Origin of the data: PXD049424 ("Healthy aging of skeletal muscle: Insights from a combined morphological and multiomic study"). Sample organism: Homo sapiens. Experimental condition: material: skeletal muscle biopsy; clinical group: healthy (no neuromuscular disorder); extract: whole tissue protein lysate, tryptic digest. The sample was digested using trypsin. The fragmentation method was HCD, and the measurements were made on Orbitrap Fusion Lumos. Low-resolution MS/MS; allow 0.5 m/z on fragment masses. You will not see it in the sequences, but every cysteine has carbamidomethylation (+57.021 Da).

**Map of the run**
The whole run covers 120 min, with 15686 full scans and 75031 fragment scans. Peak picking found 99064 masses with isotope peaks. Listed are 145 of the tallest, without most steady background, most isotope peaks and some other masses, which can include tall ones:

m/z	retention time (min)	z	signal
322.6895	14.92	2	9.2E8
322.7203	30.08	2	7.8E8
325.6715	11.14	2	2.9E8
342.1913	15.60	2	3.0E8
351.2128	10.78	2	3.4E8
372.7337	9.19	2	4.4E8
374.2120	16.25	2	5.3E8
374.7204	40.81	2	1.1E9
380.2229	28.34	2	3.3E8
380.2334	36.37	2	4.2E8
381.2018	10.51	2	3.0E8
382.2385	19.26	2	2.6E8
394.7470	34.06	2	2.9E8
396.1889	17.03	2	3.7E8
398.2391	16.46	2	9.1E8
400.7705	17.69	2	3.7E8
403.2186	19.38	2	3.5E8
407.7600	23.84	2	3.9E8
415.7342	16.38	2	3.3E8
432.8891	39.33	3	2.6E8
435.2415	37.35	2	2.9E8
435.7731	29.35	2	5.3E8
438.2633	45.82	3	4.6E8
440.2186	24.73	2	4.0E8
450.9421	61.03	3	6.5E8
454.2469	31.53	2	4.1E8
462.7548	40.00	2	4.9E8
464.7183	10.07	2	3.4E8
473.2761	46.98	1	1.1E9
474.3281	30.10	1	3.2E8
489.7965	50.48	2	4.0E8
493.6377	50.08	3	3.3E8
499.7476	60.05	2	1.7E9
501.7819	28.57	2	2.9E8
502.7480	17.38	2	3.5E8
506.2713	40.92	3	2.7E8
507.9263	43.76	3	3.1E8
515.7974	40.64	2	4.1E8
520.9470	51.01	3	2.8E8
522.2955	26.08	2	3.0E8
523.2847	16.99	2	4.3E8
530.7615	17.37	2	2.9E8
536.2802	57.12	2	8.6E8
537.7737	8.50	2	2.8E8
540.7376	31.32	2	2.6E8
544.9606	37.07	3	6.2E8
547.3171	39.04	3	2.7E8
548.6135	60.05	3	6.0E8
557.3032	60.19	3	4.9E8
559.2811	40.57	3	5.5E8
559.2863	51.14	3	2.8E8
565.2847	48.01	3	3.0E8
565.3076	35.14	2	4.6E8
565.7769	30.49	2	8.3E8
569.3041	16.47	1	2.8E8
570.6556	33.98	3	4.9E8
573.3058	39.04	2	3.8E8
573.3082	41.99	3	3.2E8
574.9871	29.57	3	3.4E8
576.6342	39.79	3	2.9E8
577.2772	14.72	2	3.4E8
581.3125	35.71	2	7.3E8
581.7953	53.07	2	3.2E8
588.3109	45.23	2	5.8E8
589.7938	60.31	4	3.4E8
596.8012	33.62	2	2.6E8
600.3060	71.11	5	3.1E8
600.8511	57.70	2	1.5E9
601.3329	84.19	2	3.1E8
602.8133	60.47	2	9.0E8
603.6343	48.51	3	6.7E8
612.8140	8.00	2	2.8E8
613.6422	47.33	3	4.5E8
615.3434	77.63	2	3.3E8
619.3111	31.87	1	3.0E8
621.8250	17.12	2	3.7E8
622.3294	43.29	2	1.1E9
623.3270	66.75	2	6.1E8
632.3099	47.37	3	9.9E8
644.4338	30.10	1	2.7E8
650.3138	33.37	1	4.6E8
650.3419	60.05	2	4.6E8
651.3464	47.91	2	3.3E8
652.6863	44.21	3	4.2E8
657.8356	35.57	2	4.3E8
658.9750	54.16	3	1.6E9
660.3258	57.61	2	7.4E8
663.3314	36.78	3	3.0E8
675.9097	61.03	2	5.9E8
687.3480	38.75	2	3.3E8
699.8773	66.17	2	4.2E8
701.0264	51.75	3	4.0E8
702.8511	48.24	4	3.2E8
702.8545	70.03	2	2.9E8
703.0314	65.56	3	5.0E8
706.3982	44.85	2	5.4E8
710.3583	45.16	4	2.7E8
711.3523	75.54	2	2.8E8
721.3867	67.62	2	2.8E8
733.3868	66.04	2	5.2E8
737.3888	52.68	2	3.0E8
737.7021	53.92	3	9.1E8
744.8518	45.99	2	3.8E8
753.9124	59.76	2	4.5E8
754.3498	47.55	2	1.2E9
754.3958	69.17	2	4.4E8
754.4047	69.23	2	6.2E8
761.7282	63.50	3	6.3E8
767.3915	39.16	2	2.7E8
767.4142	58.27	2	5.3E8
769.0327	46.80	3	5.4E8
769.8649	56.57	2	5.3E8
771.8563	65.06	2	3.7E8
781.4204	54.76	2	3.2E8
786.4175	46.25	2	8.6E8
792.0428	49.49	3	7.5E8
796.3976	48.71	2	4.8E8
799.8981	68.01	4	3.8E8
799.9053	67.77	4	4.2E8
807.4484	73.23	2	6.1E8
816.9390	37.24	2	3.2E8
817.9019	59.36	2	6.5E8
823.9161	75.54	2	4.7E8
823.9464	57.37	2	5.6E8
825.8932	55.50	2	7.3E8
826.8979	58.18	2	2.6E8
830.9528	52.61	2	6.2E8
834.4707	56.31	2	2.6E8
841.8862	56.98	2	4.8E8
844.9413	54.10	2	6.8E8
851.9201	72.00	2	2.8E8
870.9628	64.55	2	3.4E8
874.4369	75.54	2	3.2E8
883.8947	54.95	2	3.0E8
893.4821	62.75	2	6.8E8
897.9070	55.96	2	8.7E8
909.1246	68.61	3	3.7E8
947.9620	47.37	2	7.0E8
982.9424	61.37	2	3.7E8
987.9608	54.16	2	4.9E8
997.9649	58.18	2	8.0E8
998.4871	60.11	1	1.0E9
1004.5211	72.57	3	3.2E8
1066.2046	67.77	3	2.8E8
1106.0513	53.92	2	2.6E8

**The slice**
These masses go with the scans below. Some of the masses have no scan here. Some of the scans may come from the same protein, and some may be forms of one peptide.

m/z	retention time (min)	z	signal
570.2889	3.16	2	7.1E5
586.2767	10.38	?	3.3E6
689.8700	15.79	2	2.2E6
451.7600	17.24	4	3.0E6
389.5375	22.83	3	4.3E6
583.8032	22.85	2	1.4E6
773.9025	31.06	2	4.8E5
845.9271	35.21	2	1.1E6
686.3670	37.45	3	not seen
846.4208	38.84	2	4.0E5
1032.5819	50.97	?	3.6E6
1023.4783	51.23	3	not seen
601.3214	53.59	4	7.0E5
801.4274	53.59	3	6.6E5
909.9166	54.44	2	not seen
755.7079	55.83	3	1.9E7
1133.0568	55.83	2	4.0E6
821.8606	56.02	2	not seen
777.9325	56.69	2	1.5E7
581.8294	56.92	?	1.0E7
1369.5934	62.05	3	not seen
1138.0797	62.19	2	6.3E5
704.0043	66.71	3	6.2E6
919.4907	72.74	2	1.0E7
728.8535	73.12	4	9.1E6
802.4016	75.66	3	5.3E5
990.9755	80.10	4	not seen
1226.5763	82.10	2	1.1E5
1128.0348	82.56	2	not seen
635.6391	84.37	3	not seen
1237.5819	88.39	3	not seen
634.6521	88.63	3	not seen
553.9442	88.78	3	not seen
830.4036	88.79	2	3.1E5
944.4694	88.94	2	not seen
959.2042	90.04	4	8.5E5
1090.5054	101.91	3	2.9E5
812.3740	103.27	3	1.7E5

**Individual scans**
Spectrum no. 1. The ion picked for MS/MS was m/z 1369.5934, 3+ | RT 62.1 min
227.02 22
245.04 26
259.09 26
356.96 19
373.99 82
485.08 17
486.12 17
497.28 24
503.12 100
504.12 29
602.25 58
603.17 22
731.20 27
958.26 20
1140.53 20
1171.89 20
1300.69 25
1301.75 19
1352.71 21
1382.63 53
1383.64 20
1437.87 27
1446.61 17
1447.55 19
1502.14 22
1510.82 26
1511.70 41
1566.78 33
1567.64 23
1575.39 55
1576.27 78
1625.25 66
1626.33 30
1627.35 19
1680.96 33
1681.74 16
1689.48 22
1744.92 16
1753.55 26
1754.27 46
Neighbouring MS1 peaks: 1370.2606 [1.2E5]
Best hit: [Acetyl]-SDEEVEQVEEQYEEEEEAQEEEEVQEEEKPRPK (fairly high)
Fragment annotation: {"b_4": 503.12, "b_3": 373.99, "b_5": 602.25, "y_25^2": 1575.39, "b_4 M+1": 504.12, "b_6": 731.20, "y_28^2": 1753.55, "b_2": 245.04, "y_24^2": 1510.82, "y_21^2": 1300.69, "y_4": 497.28, "y_24-NH3^2 or y_24-H2O^2": 1502.14, "b_2-H2O": 227.02, "b_5 M+1": 603.17, "b_8": 958.26, "y_19^2": 1171.89, "y_9": 1140.53, "y_23^2": 1446.61, "b_4-H2O": 485.08}

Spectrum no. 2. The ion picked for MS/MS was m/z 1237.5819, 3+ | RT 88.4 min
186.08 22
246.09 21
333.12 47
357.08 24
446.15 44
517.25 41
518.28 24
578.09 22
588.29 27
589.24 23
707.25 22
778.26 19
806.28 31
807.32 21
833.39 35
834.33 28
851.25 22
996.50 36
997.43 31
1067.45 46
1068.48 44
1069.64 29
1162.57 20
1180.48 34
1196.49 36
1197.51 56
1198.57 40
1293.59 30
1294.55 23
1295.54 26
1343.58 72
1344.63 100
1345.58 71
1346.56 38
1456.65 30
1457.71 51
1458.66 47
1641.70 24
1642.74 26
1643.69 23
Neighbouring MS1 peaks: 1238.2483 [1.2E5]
Best hit: YNGKDEVCLTLYGDGAANQGQIFEAYNMAALWK (high)
Fragment annotation: {"y_11": 1343.58, "y_2": 333.12, "y_9": 1067.45, "y_3": 446.15, "y_4": 517.25, "y_10": 1196.49, "y_8": 996.50, "y_7": 833.39, "b_10": 1180.48, "b_7": 806.28, "b_11": 1293.59, "y_12 or b_12": 1456.65, "y_5": 588.29, "y_14 M+1": 1642.74, "y_14": 1641.70, "b_11 M+1": 1294.55, "b_5": 578.09, "b_6": 707.25, "b_7 M+1": 807.32, "b_10-H2O": 1162.57, "a_7": 778.26}

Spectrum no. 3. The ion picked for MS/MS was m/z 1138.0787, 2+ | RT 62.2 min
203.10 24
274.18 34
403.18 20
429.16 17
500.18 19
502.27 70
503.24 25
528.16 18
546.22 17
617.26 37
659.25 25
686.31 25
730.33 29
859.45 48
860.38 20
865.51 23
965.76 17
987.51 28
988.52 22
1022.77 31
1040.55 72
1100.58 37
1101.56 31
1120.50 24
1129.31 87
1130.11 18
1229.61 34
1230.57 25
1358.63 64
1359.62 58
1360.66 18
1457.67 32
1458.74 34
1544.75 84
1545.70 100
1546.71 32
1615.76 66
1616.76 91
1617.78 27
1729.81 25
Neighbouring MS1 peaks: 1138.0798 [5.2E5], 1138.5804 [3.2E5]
Best hit: unassigned

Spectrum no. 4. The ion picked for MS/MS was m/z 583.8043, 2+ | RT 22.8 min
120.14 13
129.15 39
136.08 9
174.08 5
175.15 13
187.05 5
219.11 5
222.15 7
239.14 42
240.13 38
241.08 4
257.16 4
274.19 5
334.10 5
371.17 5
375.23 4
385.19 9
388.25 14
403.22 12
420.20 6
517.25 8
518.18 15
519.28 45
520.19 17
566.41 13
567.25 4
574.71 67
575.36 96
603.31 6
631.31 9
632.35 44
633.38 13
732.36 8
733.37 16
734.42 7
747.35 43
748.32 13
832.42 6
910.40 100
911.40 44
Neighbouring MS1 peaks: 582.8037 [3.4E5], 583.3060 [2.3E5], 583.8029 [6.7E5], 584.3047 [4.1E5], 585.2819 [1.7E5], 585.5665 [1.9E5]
Best hit: QKYDIMNVR (high)
Fragment annotation: {"y_7": 910.40, "parent-H2O^2": 574.71, "y_4": 519.28, "y_7 M+1": 911.40, "y_5": 632.35, "y_6": 747.35, "b_2-H2O": 239.14, "y_4 M+1": 520.19, "b_4-NH3": 518.18, "y_3": 388.25, "y_6 M+1": 748.32, "y_5 M+1": 633.38, "y_1": 175.15, "b_3-NH3": 403.22, "b_5-NH3": 631.31, "imm(Y)": 136.08, "b_4-H2O": 517.25, "b_3": 420.20, "y_2": 274.19, "y_3-NH3": 371.17}

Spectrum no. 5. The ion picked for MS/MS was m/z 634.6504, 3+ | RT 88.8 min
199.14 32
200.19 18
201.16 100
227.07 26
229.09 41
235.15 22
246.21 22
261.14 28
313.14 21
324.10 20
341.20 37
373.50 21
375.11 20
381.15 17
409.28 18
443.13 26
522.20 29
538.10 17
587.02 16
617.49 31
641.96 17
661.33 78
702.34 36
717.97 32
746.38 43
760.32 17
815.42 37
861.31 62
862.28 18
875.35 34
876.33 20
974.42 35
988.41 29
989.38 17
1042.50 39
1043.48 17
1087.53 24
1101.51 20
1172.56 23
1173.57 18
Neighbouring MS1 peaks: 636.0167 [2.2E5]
Best hit: unidentified

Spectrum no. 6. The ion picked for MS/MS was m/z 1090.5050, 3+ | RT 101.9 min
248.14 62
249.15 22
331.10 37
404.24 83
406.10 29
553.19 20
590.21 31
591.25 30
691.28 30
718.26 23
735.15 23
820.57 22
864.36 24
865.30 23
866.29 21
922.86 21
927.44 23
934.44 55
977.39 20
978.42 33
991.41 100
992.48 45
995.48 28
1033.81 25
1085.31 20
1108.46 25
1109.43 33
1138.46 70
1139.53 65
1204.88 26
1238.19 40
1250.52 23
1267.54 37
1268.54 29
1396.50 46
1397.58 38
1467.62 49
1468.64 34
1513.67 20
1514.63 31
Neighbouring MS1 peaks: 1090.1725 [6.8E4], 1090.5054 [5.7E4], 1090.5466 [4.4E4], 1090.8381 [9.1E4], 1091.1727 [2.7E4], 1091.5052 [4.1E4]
Best hit: SGTIFDNFLITNDEAYAEEFGNETWGVTK selected as M+1 (fairly high)
Fragment annotation: {"y_9": 991.41, "y_4": 404.24, "y_10": 1138.46, "y_2": 248.14, "y_8": 934.44, "y_13": 1467.62, "y_12": 1396.50, "y_9 M+1": 992.48, "y_12 M+1": 1397.58, "y_11": 1267.54, "y_13 M+1": 1468.64, "b_9-NH3": 978.42, "y_5": 590.21, "y_6": 691.28, "y_11 M+1": 1268.54, "b_9": 995.48, "b_10": 1108.46, "b_8-H2O": 864.36, "y_11-NH3": 1250.52, "b_7-NH3": 718.26, "b_7": 735.15, "b_9-H2O": 977.39}

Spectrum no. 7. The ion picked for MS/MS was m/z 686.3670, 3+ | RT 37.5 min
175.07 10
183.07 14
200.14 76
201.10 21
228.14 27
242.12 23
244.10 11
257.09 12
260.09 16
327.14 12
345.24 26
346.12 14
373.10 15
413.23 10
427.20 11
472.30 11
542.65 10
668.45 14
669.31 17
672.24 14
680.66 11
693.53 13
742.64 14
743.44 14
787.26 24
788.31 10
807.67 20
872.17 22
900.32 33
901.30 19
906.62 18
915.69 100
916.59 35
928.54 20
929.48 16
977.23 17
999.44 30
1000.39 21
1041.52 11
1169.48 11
Best hit: NLSEEVENTISVDRPVKK (fairly high)
Fragment annotation: {"y_16^2": 915.69, "a_2": 200.14, "b_2": 228.14, "y_15^2": 872.17, "y_14^2": 807.67, "y_8": 928.54, "y_16-H2O^2": 906.62, "y_6": 742.64, "b_6": 672.24, "y_12^2": 693.53, "b_4-NH3": 427.20, "parent-H2O^3": 680.66, "y_9": 1041.52}

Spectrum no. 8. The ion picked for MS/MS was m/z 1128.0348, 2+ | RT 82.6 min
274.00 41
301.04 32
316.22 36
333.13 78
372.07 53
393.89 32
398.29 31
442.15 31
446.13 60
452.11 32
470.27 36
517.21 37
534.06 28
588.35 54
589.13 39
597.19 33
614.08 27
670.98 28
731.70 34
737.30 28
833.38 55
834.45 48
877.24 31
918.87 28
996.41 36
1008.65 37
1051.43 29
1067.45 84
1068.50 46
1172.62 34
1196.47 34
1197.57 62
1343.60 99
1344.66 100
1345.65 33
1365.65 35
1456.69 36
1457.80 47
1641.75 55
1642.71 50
Compared with scan 2, this peptide measures about 1455.67 Da lighter. The peaks in common include scan 2's y_4, y_5, y_7, y_8, y_9, y_10, y_11 and y_14.
Best hit: GDGAANQGQIFEAYNMAALWK (high)
Fragment annotation: {"y_11 M+1": 1344.66, "y_11": 1343.60, "y_9": 1067.45, "y_2": 333.13, "y_3": 446.13, "y_7": 833.38, "y_14": 1641.75, "y_5": 588.35, "b_5": 372.07, "y_14 M+1": 1642.71, "y_9 M+1": 1068.50, "y_4": 517.21, "y_8": 996.41, "y_12": 1456.69, "y_10": 1196.47, "b_7-NH3": 597.19, "b_4": 301.04, "b_7": 614.08}

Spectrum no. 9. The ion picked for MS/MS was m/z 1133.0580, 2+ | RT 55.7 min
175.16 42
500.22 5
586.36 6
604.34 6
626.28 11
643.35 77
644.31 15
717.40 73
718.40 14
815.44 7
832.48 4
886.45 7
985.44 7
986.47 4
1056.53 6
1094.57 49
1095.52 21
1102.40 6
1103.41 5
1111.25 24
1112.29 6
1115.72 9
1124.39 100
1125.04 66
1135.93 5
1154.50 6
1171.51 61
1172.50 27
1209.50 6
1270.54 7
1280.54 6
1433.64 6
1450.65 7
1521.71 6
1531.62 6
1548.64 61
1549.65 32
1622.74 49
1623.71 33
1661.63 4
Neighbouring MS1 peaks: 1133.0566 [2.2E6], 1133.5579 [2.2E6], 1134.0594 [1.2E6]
Best hit: RGTGGVDTAAVADVYDISNIDR (high)
Fragment annotation: {"parent-H2O^2": 1124.39, "b_7": 643.35, "y_6": 717.40, "parent-NH3^2": 1125.04, "b_16": 1548.64, "b_13": 1171.51, "y_9": 1094.57, "y_15": 1622.74, "y_1": 175.16, "y_15 M+1": 1623.71, "b_16 M+1": 1549.65, "b_13 M+1": 1172.50, "y_9 M+1": 1095.52, "b_7 M+1": 644.31, "y_6 M+1": 718.40, "b_7-NH3": 626.28, "b_10": 886.45, "b_9": 815.44, "y_13": 1450.65, "b_14": 1270.54, "b_11": 985.44, "b_16-NH3": 1531.62, "b_12": 1056.53, "y_5": 604.34, "b_13-NH3": 1154.50, "y_10": 1209.50, "y_14": 1521.71, "y_11": 1280.54, "b_11 M+1": 986.47, "b_17": 1661.63, "y_7": 832.48}

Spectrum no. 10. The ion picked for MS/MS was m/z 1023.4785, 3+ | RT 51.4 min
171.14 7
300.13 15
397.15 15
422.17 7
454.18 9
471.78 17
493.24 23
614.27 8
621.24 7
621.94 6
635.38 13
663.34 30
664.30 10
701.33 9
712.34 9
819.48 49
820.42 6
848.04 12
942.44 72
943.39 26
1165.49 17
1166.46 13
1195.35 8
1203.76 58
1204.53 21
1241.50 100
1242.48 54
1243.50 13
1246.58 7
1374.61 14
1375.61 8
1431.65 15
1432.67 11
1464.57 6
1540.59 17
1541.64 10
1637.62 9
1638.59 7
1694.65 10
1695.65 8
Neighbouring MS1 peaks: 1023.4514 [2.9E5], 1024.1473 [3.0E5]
Best hit: GLPGPP[Oxidation]GAPGPQGFQGPP[Oxidation]GEP[Oxidation]GEP[Oxidation]GASGPMGPR (very low); alternatively GLP[Oxidation]GPPGAPGPQGFQGPP[Oxidation]GEP[Oxidation]GEP[Oxidation]GASGPMGPR (very low)
Fragment annotation, assuming the first: {"y_13": 1241.50, "y_10": 942.44, "y_25^2": 1203.76, "y_13 M+1": 1242.48, "y_17^2": 819.48, "b_8": 663.34, "y_10 M+1": 943.39, "y_10^2": 471.78, "y_16": 1540.59, "b_16": 1431.65, "b_15": 1374.61, "a_8": 635.38, "y_18^2": 848.04, "b_16 M+1": 1432.67, "y_16 M+1": 1541.64, "y_18": 1694.65, "b_8 M+1": 664.30, "y_17": 1637.62, "y_7": 701.33, "b_15 M+1": 1375.61, "y_18 M+1": 1695.65, "y_6": 614.27, "b_2": 171.14, "b_14": 1246.58, "y_17 M+1": 1638.59, "y_13^2": 621.24, "b_5": 422.17}

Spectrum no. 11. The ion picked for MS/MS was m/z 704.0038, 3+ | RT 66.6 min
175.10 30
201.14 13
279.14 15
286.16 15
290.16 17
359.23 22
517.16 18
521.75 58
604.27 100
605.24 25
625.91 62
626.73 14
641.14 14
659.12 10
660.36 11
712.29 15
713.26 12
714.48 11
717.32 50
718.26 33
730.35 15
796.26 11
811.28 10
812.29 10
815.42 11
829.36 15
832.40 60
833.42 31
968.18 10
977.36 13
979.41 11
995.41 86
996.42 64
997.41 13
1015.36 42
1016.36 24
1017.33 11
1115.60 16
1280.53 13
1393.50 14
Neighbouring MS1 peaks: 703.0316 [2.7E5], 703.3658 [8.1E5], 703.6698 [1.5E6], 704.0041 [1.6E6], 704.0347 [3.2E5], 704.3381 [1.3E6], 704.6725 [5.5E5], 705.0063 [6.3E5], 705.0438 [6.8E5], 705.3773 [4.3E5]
Best hit: GTGGVDTAAVADVYDISNIDR selected as M+1 (low)
Fragment annotation: {"y_5": 604.27, "y_8": 995.41, "y_8 M+1": 996.42, "y_7": 832.40, "y_6": 717.32, "b_12": 1015.36, "y_7 M+1": 833.42, "y_1": 175.10, "b_12 M+1": 1016.36, "y_6^2": 359.23, "y_4": 517.16, "y_2": 290.16, "b_10": 829.36, "b_9-H2O": 712.29, "b_9": 730.35, "y_11^2 or b_8-H2O": 641.14, "y_11": 1280.53, "y_8-H2O": 977.36, "y_7-NH3": 815.42, "b_20^2": 968.18, "b_8": 659.12}

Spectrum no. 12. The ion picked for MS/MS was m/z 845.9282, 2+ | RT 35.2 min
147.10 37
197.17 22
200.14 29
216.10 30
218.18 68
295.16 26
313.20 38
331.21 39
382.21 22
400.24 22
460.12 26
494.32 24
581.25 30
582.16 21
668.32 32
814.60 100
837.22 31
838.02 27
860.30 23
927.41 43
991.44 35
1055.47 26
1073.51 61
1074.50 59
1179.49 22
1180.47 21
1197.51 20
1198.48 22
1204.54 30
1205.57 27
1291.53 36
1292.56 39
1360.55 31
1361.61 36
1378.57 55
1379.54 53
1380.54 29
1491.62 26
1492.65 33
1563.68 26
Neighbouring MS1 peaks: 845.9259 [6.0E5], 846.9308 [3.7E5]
Best hit: KALSSMGANYSSYLAK (high)
Fragment annotation: {"y_2": 218.18, "y_10": 1073.51, "y_13": 1378.57, "y_13 M+1": 1379.54, "y_3": 331.21, "b_3": 313.20, "y_1": 147.10, "y_13-NH3": 1361.61, "y_12": 1291.53, "y_6": 668.32, "parent-H2O^2": 837.22, "b_13": 1360.55, "y_11": 1204.54, "y_5": 581.25, "b_2": 200.14, "y_11 M+1": 1205.57, "b_3-H2O": 295.16, "y_14": 1491.62, "y_10-H2O": 1055.47, "y_4": 494.32, "b_9": 860.30, "b_12-H2O": 1179.49, "b_4": 400.24, "b_4-H2O": 382.21, "b_12": 1197.51}

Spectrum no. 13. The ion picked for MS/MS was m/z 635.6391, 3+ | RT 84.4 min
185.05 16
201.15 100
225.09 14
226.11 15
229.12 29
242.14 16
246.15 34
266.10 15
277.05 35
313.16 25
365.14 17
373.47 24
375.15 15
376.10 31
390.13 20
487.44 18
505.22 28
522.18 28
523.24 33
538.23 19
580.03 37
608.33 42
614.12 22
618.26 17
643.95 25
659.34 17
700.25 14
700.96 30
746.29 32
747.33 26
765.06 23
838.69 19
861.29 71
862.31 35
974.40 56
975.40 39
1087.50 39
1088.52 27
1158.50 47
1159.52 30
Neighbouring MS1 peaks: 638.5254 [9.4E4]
Best hit: DLM[Oxidation]ELQ[Deamidated]ALIDSHFEAR (fairly high)
Fragment annotation: {"a_2": 201.15, "y_7": 861.29, "y_8": 974.40, "y_10": 1158.50, "y_8 M+1": 975.40, "y_9": 1087.50, "y_10^2": 580.03, "y_7 M+1": 862.31, "y_2": 246.15, "b_9^2": 523.24, "y_6": 746.29, "b_3": 376.10, "y_12^2": 700.96, "b_2": 229.12, "y_4": 522.18, "b_4 or y_4-NH3": 505.22, "y_9 M+1": 1088.52, "y_14^2": 838.69, "b_5": 618.26, "y_5": 659.34, "y_3": 375.15}

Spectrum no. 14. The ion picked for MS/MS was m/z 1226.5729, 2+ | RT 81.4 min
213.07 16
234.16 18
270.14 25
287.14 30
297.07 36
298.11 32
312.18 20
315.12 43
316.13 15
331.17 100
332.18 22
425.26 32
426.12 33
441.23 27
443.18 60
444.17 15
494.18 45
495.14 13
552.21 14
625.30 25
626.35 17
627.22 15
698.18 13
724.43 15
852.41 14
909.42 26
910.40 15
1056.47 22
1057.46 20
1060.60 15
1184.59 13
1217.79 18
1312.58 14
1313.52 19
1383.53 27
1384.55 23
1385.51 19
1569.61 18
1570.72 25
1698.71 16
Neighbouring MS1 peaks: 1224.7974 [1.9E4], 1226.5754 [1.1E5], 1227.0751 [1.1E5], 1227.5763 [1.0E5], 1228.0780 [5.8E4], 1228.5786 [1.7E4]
Best hit: QWQPDVEWAQQFGGAVMYPSK (high)
Fragment annotation: {"y_3": 331.17, "b_3": 443.18, "y_4": 494.18, "b_2": 315.12, "b_2-H2O": 297.07, "b_3-NH3": 426.12, "b_3-H2O": 425.26, "a_2": 287.14, "y_13": 1383.53, "y_9": 909.42, "y_5": 625.30, "y_13 M+1": 1384.55, "y_10": 1056.47, "parent-H2O^2": 1217.79, "y_14": 1569.61, "y_2": 234.16, "y_15": 1698.71, "y_6": 724.43, "y_9 M+1": 910.40, "b_3 M+1": 444.17, "y_19-H2O^2": 1060.60, "y_12": 1312.58, "y_8": 852.41, "y_4 M+1": 495.14, "y_11": 1184.59}

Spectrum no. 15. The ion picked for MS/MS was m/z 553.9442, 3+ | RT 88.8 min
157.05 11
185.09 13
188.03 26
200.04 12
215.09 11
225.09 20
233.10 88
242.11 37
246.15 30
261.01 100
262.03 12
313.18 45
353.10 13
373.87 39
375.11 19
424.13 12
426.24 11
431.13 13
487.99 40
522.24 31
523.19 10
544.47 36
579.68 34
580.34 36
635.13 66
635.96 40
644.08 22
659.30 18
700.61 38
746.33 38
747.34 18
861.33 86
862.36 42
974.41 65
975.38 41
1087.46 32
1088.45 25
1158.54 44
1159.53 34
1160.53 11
Relative to scan 13, the neutral mass is about 245.08 Da lighter. Recurring here: that scan's y_5, y_6, y_7, y_8, y_9, y_10, y_10^2 and y_12^2.
Best hit: MELQALIDSHFEAR (high)
Fragment annotation: {"b_2": 261.01, "a_2": 233.10, "y_7": 861.33, "y_8": 974.41, "y_10": 1158.54, "y_7 M+1": 862.36, "y_8 M+1": 975.38, "y_8^2": 487.99, "y_6^2": 373.87, "y_12^2": 700.61, "y_6": 746.33, "y_9^2": 544.47, "y_10 M+1": 1159.53, "y_10^2": 579.68, "y_9": 1087.46, "y_4": 522.24, "y_2": 246.15, "y_3^2 or b_3^2": 188.03, "y_9 M+1": 1088.45, "y_11^2": 644.08, "y_3": 375.11, "y_6 M+1": 747.34, "y_5": 659.30, "y_7^2": 431.13, "y_1-H2O": 157.05, "y_4 M+1": 523.19}

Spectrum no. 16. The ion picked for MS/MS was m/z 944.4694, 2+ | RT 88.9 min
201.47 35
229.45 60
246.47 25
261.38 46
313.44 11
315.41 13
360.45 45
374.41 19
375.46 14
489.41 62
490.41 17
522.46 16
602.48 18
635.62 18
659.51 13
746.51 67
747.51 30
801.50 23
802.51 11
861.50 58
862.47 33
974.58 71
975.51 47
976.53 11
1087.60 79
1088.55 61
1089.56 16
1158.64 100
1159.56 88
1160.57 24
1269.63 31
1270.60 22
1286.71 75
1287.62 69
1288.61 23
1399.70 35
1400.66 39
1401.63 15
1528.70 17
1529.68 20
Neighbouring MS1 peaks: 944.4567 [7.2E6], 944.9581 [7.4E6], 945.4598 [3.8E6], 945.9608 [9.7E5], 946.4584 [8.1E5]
Compared with scan 15, this peptide measures about 228.11 Da heavier. Shared peaks include scan 15's y_2, y_4, y_5, y_6, y_7, y_8, y_9 and y_10. Moved by the same mass: scan 15's b_2 to 489.41 (b_4 here).
Best hit: DLMELQALIDSHFEAR (high)
Fragment annotation: {"y_10": 1158.64, "y_10 M+1": 1159.56, "y_9": 1087.60, "y_11": 1286.71, "y_8": 974.58, "y_11 M+1": 1287.62, "y_6": 746.51, "b_4": 489.41, "y_9 M+1": 1088.55, "b_2": 229.45, "y_7": 861.50, "y_8 M+1": 975.51, "b_3": 360.45, "y_12": 1399.70, "a_2": 201.47, "y_7 M+1": 862.47, "y_6 M+1": 747.51, "y_2": 246.47, "b_7": 801.50, "b_5": 602.48, "b_4 M+1": 490.41, "y_13": 1528.70, "y_4": 522.46, "y_5": 659.51, "b_7 M+1": 802.51}

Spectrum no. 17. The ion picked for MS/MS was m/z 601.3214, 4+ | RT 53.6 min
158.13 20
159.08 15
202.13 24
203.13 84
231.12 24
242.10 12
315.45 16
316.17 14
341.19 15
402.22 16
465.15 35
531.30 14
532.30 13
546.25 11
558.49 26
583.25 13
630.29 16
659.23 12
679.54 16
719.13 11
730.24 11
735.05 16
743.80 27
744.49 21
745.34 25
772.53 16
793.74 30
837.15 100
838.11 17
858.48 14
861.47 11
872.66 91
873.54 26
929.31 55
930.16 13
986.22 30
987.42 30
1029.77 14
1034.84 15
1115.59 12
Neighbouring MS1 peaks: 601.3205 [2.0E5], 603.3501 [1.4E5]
Best hit: MVNSNLASVEELKEIDVEVRK (high)
Fragment annotation: {"y_14^2": 837.15, "y_15^2": 872.66, "a_2": 203.13, "y_16^2": 929.31, "y_13^2": 793.74, "y_8": 987.42, "y_17^2": 986.22, "y_12^2": 743.80, "y_9^2 or y_14^3": 558.49, "y_6": 745.34, "b_2": 231.12, "y_11^2": 679.54, "y_5": 630.29, "y_12-H2O^2": 735.05, "y_3": 402.22, "y_4": 531.30, "y_7": 858.48, "y_18^2": 1029.77, "y_9": 1115.59, "b_6": 659.23, "b_5": 546.25, "b_7": 730.24}

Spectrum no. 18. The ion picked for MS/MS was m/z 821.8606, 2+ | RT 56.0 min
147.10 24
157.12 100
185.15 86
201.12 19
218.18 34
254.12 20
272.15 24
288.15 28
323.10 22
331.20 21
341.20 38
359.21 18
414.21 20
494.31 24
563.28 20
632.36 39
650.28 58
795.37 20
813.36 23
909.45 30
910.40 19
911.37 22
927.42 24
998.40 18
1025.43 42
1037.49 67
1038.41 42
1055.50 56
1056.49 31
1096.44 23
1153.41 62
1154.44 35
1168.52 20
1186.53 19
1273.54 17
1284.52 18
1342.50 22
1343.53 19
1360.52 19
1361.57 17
Against scan 12, this peptide measures about 48.14 Da lighter. Shared peaks include that scan's y_1, y_2, y_3 and y_4. Shifted by that mass: that scan's y_10 to 1025.43 (y_8 here).
Best hit: ALSSMGANYSS[Phospho]YLAK (fairly high); alternatively ALSSMGANYS[Phospho]SYLAK (very low)
Fragment annotation, assuming the first: {"a_2": 157.12, "b_2": 185.15, "y_10": 1153.41, "y_6-H3PO4": 650.28, "y_10-H3PO4": 1055.50, "y_8": 1025.43, "b_4-H2O": 341.20, "y_10 M+1": 1154.44, "y_2": 218.18, "y_10-H3PO4 M+1": 1056.49, "y_4": 494.31, "b_3": 272.15, "y_8-H3PO4": 927.42, "y_1": 147.10, "y_9": 1096.44, "y_7": 911.37, "y_3": 331.20, "y_5-H3PO4": 563.28, "b_3-H2O": 254.12, "y_13-H3PO4": 1360.52, "y_11-H3PO4": 1186.53, "y_2-NH3": 201.12, "b_4": 359.21, "y_9-H3PO4": 998.40, "y_11": 1284.52, "y_13-H3PO4 M+1": 1361.57, "y_12-H3PO4": 1273.54}

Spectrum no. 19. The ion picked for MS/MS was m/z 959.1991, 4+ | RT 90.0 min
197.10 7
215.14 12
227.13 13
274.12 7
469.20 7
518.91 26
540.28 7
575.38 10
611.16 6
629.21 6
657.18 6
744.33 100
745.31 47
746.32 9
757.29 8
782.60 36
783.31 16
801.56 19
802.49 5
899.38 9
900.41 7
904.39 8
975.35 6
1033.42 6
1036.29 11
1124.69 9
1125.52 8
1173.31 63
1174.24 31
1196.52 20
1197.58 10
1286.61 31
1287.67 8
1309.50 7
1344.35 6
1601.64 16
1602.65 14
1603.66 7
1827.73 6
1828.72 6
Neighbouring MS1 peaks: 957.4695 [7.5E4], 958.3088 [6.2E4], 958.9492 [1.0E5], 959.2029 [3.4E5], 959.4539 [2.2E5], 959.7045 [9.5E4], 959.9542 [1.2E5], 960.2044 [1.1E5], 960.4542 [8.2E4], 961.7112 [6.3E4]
Best hit: EIEDAAQFATADPEPPLEELGYHIYSSDPPFEVR selected as M+1 (very low); alternatively EIEDAAQ[Deamidated]FATADPEPPLEELGYHIYSSDPPFEVR (very low)
Fragment annotation, assuming the first: {"y_6": 744.33, "y_20^2": 1173.31, "y_6 M+1": 745.31, "y_20^3": 782.60, "y_22^2": 1286.61, "y_10": 1196.52, "a_2": 215.14, "y_10 M+1": 1197.58, "y_19^2": 1124.69, "b_7": 757.29, "b_8": 904.39, "y_2": 274.12, "y_11": 1309.50, "b_4-H2O": 469.20, "b_5-H2O": 540.28, "b_6": 629.21, "b_6-H2O": 611.16, "y_9": 1033.42, "b_9": 975.35}

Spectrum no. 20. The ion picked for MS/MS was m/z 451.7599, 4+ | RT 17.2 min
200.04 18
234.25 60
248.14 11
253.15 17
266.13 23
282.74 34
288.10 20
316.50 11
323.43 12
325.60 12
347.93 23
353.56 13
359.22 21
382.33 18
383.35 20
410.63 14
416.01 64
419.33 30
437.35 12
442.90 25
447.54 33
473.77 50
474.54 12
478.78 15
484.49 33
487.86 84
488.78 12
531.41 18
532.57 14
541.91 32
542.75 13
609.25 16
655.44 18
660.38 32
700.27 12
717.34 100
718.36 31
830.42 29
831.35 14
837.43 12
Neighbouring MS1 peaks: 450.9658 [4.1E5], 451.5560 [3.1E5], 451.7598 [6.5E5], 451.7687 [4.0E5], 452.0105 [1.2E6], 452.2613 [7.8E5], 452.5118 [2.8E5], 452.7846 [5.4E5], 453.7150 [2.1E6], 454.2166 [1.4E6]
Best hit: RKPLNIDHLGEDKLR (high)
Fragment annotation: {"y_6": 717.34, "b_8^2": 487.86, "y_7^2 or y_3": 416.01, "y_8^2": 484.49, "parent-H2O^4": 447.54, "y_5": 660.38, "y_9^2": 541.91, "y_6 M+1": 718.36, "b_7^2": 419.33, "y_7": 830.42, "y_4^2": 266.13, "y_6^2": 359.22, "y_2": 288.10, "b_3 or b_10^3": 382.33, "y_11^2": 655.44, "y_4": 531.41, "b_5": 609.25, "b_8-H2O^2": 478.78, "y_7 M+1": 831.35, "y_6-NH3": 700.27, "b_7": 837.43, "b_8^3": 325.60, "y_8^3": 323.43, "y_11^3": 437.35, "b_4^2": 248.14}

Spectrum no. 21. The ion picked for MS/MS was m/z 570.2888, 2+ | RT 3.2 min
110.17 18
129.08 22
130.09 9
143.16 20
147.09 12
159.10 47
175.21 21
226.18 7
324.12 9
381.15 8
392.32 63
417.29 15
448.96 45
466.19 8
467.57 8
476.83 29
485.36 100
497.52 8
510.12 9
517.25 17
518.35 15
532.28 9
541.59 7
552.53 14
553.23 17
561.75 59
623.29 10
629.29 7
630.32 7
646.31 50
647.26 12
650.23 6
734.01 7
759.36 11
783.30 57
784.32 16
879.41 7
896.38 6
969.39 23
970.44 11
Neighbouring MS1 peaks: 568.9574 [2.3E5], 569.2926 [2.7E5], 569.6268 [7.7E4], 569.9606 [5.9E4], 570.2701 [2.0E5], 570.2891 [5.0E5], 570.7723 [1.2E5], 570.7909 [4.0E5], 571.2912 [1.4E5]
Best hit: AATAHRDQNR (medium)
Fragment annotation: {"parent-H2O^2": 561.75, "y_7^2": 448.96, "y_1": 175.21, "b_2": 143.16, "imm(H)": 110.17, "y_3": 417.29, "y_4": 532.28, "y_7-NH3": 879.41, "b_3-H2O": 226.18, "y_7": 896.38}

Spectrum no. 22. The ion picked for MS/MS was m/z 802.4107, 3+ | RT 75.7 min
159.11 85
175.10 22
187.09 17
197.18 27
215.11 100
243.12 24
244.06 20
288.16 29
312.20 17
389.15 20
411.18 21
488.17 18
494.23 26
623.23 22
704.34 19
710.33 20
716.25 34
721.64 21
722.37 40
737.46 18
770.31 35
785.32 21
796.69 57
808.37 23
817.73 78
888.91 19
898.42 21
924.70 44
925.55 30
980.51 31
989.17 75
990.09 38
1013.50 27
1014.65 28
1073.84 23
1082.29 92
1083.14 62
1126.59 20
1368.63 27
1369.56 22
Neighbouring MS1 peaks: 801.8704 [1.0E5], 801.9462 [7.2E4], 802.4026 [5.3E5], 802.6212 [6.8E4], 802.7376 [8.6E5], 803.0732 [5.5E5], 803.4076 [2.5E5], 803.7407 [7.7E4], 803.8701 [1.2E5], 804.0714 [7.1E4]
Best hit: ELWETLHQLEIDKFEFGE[Methyl]K (medium); alternatively ELWETLHQLEIDKFEFGEK[Methyl] (very low)
Fragment annotation, assuming the first: {"a_2": 215.11, "y_17^2": 1082.29, "imm(W)": 159.11, "y_13^2": 817.73, "y_16^2": 989.17, "parent-H2O^3": 796.69, "y_15^2": 924.70, "y_6": 770.31, "y_8": 1013.50, "y_11": 1368.63, "y_4": 494.23, "b_2": 243.12, "y_13-H2O^2": 808.37, "y_5": 623.23, "y_11 M+1": 1369.56, "y_17^3": 721.64, "y_7": 898.42, "b_3-H2O": 411.18, "y_9": 1126.59, "y_5^2": 312.20}

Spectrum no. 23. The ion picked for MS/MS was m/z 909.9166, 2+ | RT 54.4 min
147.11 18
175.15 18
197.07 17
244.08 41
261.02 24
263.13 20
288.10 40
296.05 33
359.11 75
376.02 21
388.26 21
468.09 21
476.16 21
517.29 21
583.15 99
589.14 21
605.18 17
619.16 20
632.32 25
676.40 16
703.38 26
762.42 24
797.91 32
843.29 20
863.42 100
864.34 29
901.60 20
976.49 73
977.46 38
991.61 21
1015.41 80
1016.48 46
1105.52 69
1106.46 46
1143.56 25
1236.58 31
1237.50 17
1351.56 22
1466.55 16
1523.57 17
Best hit: [Gln->pyro-Glu]-QIAGDDMEICADELKK (high)
Fragment annotation: {"y_7": 863.42, "b_6": 583.15, "y_8": 976.49, "y_9": 1105.52, "y_9 M+1": 1106.46, "y_8 M+1": 977.46, "b_3": 296.05, "y_14^2": 797.91, "y_10": 1236.58, "y_7 M+1": 864.34, "y_6": 703.38, "y_5": 632.32, "y_13^2": 762.42, "y_11": 1351.56, "b_5": 468.09, "y_4": 517.29, "y_3": 388.26, "b_8": 843.29, "y_10^2": 619.16, "y_1": 147.11, "y_10 M+1": 1237.50, "y_13": 1523.57, "a_2": 197.07, "y_11^2": 676.40, "y_12": 1466.55}

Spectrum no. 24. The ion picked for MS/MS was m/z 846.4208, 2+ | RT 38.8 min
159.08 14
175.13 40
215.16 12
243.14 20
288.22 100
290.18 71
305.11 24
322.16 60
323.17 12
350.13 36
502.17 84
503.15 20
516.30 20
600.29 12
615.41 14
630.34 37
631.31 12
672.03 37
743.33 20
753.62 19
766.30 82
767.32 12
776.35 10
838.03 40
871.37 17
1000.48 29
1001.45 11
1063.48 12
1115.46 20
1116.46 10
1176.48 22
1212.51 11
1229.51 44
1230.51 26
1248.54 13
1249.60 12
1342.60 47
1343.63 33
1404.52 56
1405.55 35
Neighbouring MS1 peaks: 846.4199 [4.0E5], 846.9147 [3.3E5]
Best hit: no confident match

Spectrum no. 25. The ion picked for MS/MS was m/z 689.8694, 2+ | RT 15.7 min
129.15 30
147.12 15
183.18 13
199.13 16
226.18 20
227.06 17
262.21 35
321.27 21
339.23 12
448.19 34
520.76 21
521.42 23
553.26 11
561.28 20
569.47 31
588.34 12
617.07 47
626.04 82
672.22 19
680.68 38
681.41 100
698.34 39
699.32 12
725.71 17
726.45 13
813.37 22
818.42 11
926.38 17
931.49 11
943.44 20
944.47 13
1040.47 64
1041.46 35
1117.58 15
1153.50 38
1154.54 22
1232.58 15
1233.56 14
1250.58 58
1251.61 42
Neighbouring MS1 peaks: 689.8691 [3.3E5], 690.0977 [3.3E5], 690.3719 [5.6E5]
Best hit: KPLNIDHLGEDK (high)
Fragment annotation: {"y_11^2": 626.04, "y_9": 1040.47, "y_11": 1250.58, "b_11^2 or y_11-H2O^2": 617.07, "y_11 M+1": 1251.61, "y_6": 698.34, "y_10": 1153.50, "parent-H2O^2": 680.68, "y_9 M+1": 1041.46, "y_2": 262.21, "y_4": 448.19, "y_1-H2O": 129.15, "y_7": 813.37, "y_10 M+1": 1154.54, "b_3-H2O": 321.27, "y_9^2": 520.76, "b_2": 226.18, "y_5": 561.28, "y_8": 926.38, "b_10": 1117.58, "y_1": 147.12, "b_11": 1232.58, "y_6 M+1": 699.32, "b_3": 339.23, "b_7": 818.42, "b_8": 931.49}

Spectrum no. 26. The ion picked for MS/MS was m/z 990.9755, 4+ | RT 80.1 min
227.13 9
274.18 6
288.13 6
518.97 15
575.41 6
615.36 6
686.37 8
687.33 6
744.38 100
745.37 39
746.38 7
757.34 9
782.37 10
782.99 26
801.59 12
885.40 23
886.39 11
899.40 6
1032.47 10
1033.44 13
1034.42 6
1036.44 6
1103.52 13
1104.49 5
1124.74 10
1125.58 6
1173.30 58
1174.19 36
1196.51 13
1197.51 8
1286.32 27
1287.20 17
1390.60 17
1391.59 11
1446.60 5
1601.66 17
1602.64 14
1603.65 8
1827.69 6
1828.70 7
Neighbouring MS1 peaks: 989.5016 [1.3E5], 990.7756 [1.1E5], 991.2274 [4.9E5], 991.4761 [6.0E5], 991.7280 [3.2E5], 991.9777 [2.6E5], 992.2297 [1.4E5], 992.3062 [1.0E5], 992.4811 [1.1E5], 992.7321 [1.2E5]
Best hit: KEIEDAAQFATADPEPPLEELGYHIYSSDPPFEVR (fairly high)
Fragment annotation: {"y_6": 744.38, "y_20^2": 1173.30, "y_6 M+1": 745.37, "y_22^2": 1286.32, "b_8": 885.40, "b_13": 1390.60, "y_9": 1033.44, "b_10": 1103.52, "y_10": 1196.51, "b_13 M+1": 1391.59, "b_8 M+1": 886.39, "b_9": 1032.47, "y_20^3": 782.37, "y_19^2": 1124.74, "b_7": 757.34, "b_6": 686.37, "y_10 M+1": 1197.51, "b_5": 615.36, "y_9 M+1": 1034.42, "y_2": 274.18, "b_10 M+1": 1104.49, "y_12": 1446.60}

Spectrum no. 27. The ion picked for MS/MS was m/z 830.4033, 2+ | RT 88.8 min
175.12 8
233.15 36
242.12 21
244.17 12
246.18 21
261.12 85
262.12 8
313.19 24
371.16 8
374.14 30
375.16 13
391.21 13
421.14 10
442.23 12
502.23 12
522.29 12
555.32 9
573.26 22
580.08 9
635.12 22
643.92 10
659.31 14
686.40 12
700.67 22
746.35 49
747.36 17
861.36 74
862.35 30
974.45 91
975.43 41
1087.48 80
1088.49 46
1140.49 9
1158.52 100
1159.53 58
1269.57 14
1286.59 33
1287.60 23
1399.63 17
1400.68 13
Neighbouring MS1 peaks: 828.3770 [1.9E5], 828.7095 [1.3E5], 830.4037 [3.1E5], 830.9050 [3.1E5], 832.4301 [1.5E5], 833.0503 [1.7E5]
Same neutral mass as scan 15, in a different charge state and at about the same time. Shared peaks include scan 15's y_6, y_7, y_8, y_9, y_10, y_10^2, y_11^2 and y_12^2.
Best hit: MELQALIDSHFEAR (fairly high)
Fragment annotation: {"y_10": 1158.52, "y_8": 974.45, "b_2": 261.12, "y_9": 1087.48, "y_7": 861.36, "y_10 M+1": 1159.53, "y_6": 746.35, "y_9 M+1": 1088.49, "y_8 M+1": 975.43, "a_2": 233.15, "y_11": 1286.59, "b_3": 374.14, "y_7 M+1": 862.35, "y_11 M+1": 1287.60, "y_12^2": 700.67, "b_5": 573.26, "y_2": 246.18, "y_6 M+1": 747.36, "y_12": 1399.63, "y_11-NH3": 1269.57, "y_5": 659.31, "y_12 M+1": 1400.68, "y_3": 375.16, "y_4": 522.29, "b_6": 686.40, "b_4": 502.23, "y_11^2": 643.92, "y_10^2": 580.08, "y_10-H2O": 1140.49, "b_5-H2O": 555.32, "y_1": 175.12}

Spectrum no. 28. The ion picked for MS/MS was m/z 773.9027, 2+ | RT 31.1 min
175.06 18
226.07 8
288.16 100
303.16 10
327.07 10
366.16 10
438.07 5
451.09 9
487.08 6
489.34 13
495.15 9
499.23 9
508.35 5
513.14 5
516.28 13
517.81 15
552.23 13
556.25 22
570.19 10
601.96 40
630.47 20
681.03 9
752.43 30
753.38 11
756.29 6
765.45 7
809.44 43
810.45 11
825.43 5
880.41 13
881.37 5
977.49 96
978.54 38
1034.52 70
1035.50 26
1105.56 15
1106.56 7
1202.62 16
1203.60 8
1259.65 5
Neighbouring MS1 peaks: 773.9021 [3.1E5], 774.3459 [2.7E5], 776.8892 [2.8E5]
Best hit: GETGPAGPAGPVGPVGAR (high)
Fragment annotation: {"b_3": 288.16, "y_11": 977.49, "y_12": 1034.52, "y_9": 809.44, "y_14^2": 601.96, "y_11 M+1": 978.54, "y_8": 752.43, "y_12 M+1": 1035.50, "y_6": 556.25, "y_15^2": 630.47, "y_1": 175.06, "y_14": 1202.62, "y_13": 1105.56, "y_12^2": 517.81, "y_10": 880.41, "b_7-H2O": 552.23, "y_11^2": 489.34, "y_8 M+1": 753.38, "y_9 M+1": 810.45, "y_3": 303.16, "b_7": 570.19, "b_4-H2O": 327.07, "y_16^2": 681.03, "b_6-H2O": 495.15, "y_5": 499.23, "y_14 M+1": 1203.60, "y_13 M+1": 1106.56, "b_6": 513.14, "y_15": 1259.65, "y_10 M+1": 881.37}

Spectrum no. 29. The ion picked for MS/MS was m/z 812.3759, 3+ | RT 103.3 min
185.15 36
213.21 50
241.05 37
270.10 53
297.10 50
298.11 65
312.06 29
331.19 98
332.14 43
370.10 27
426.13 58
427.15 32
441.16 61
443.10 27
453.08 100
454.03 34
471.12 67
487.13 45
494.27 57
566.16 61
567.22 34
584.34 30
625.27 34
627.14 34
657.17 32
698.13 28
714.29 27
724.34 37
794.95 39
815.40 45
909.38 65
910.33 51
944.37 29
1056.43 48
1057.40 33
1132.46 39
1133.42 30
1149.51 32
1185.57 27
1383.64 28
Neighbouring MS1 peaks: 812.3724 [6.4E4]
Compared with scan 14, the neutral mass is about 17.03 Da lighter. The peaks in common include that scan's y_3, y_4, y_5, y_6, y_9, y_10 and y_13. Shifted by that mass: that scan's b_2 to 298.11, b_3 to 426.13.
Best hit: [Gln->pyro-Glu]-QWQPDVEWAQQFGGAVMYPSK (high)
Fragment annotation: {"y_3": 331.19, "b_2": 298.11, "y_9": 909.38, "b_3": 426.13, "y_4": 494.27, "a_2": 270.10, "y_10": 1056.43, "y_6": 724.34, "y_5": 625.27, "y_10 M+1": 1057.40, "y_12^2": 657.17, "y_13": 1383.64}

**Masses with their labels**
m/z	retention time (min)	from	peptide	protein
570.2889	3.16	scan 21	AATAHRDQNR (uncertain)	-
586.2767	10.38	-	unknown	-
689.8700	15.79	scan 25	KPLNIDHLGEDK	TNNT3
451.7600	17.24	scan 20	RKPLNIDHLGEDKLR	TNNT3
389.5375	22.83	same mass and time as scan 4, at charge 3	QKYDIMNVR	a variant or close relative of TNNT3
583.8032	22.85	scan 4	QKYDIMNVR	a variant or close relative of TNNT3
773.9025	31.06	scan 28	GETGPAGPAGPVGPVGAR	COL1A1
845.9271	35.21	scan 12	KALSSMGANYSSYLAK	TNNT3
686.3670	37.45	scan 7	NLSEEVENTISVDRPVKK	CAPN3
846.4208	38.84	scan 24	unknown	-
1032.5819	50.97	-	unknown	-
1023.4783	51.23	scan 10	GLPGPP[Oxidation]GAPGPQGFQGPP[Oxidation]GEP[Oxidation]GEP[Oxidation]GASGPMGPR (only a guess)	COL1A1, if the peptide is right
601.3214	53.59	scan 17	MVNSNLASVEELKEIDVEVRK	PDHA1
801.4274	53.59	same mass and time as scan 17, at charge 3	MVNSNLASVEELKEIDVEVRK	PDHA1
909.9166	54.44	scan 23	[Gln->pyro-Glu]-QIAGDDMEICADELKK	CAPN3
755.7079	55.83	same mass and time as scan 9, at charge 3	RGTGGVDTAAVADVYDISNIDR	CKMT2
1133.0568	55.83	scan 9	RGTGGVDTAAVADVYDISNIDR	CKMT2
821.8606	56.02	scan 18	ALSSMGANYSS[Phospho]YLAK (site uncertain)	TNNT3
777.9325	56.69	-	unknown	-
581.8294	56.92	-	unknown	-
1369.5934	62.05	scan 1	[Acetyl]-SDEEVEQVEEQYEEEEEAQEEEEVQEEEKPRPK	a variant or close relative of TNNT3
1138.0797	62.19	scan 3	unknown	-
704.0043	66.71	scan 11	GTGGVDTAAVADVYDISNIDR selected as M+1 (only a guess)	CKMT2, if the peptide is right
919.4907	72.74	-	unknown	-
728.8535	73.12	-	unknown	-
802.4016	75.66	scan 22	ELWETLHQLEIDKFEFGE[Methyl]K (site uncertain)	TNNT3
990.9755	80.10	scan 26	KEIEDAAQFATADPEPPLEELGYHIYSSDPPFEVR	PDHA1
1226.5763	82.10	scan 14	QWQPDVEWAQQFGGAVMYPSK	NDUFS2
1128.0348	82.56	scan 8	GDGAANQGQIFEAYNMAALWK	PDHA1
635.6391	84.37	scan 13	DLM[Oxidation]ELQ[Deamidated]ALIDSHFEAR	TNNT3
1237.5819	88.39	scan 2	YNGKDEVCLTLYGDGAANQGQIFEAYNMAALWK	PDHA1
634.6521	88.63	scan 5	unknown	-
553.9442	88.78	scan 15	MELQALIDSHFEAR	TNNT3
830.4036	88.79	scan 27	MELQALIDSHFEAR	TNNT3
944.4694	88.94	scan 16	DLMELQALIDSHFEAR	TNNT3
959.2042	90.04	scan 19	EIEDAAQFATADPEPPLEELGYHIYSSDPPFEVR selected as M+1 (only a guess)	PDHA1, if the peptide is right
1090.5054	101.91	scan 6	SGTIFDNFLITNDEAYAEEFGNETWGVTK selected as M+1	CALR
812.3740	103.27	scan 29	[Gln->pyro-Glu]-QWQPDVEWAQQFGGAVMYPSK	NDUFS2

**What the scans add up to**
- Scans 1, 4, 12, 13, 15, 16, 18, 20, 22, 25 and 27: 9 peptides of Troponin T, fast skeletal muscle (TNNT3, P45378) or of its close relatives.
- Scans 2, 8, 17 and 26: 4 peptides of Pyruvate dehydrogenase E1 component subunit alpha, somatic form, mitochondrial (PDHA1, P08559). These scans cover residues 183-215 and 324-378 of its 390 residues. Scan 19 may belong here too.
- Scans 7 and 23: 2 peptides of Calpain-3 (CAPN3, P20807). These scans cover residues 579-596 and 660-675 of its 821 residues.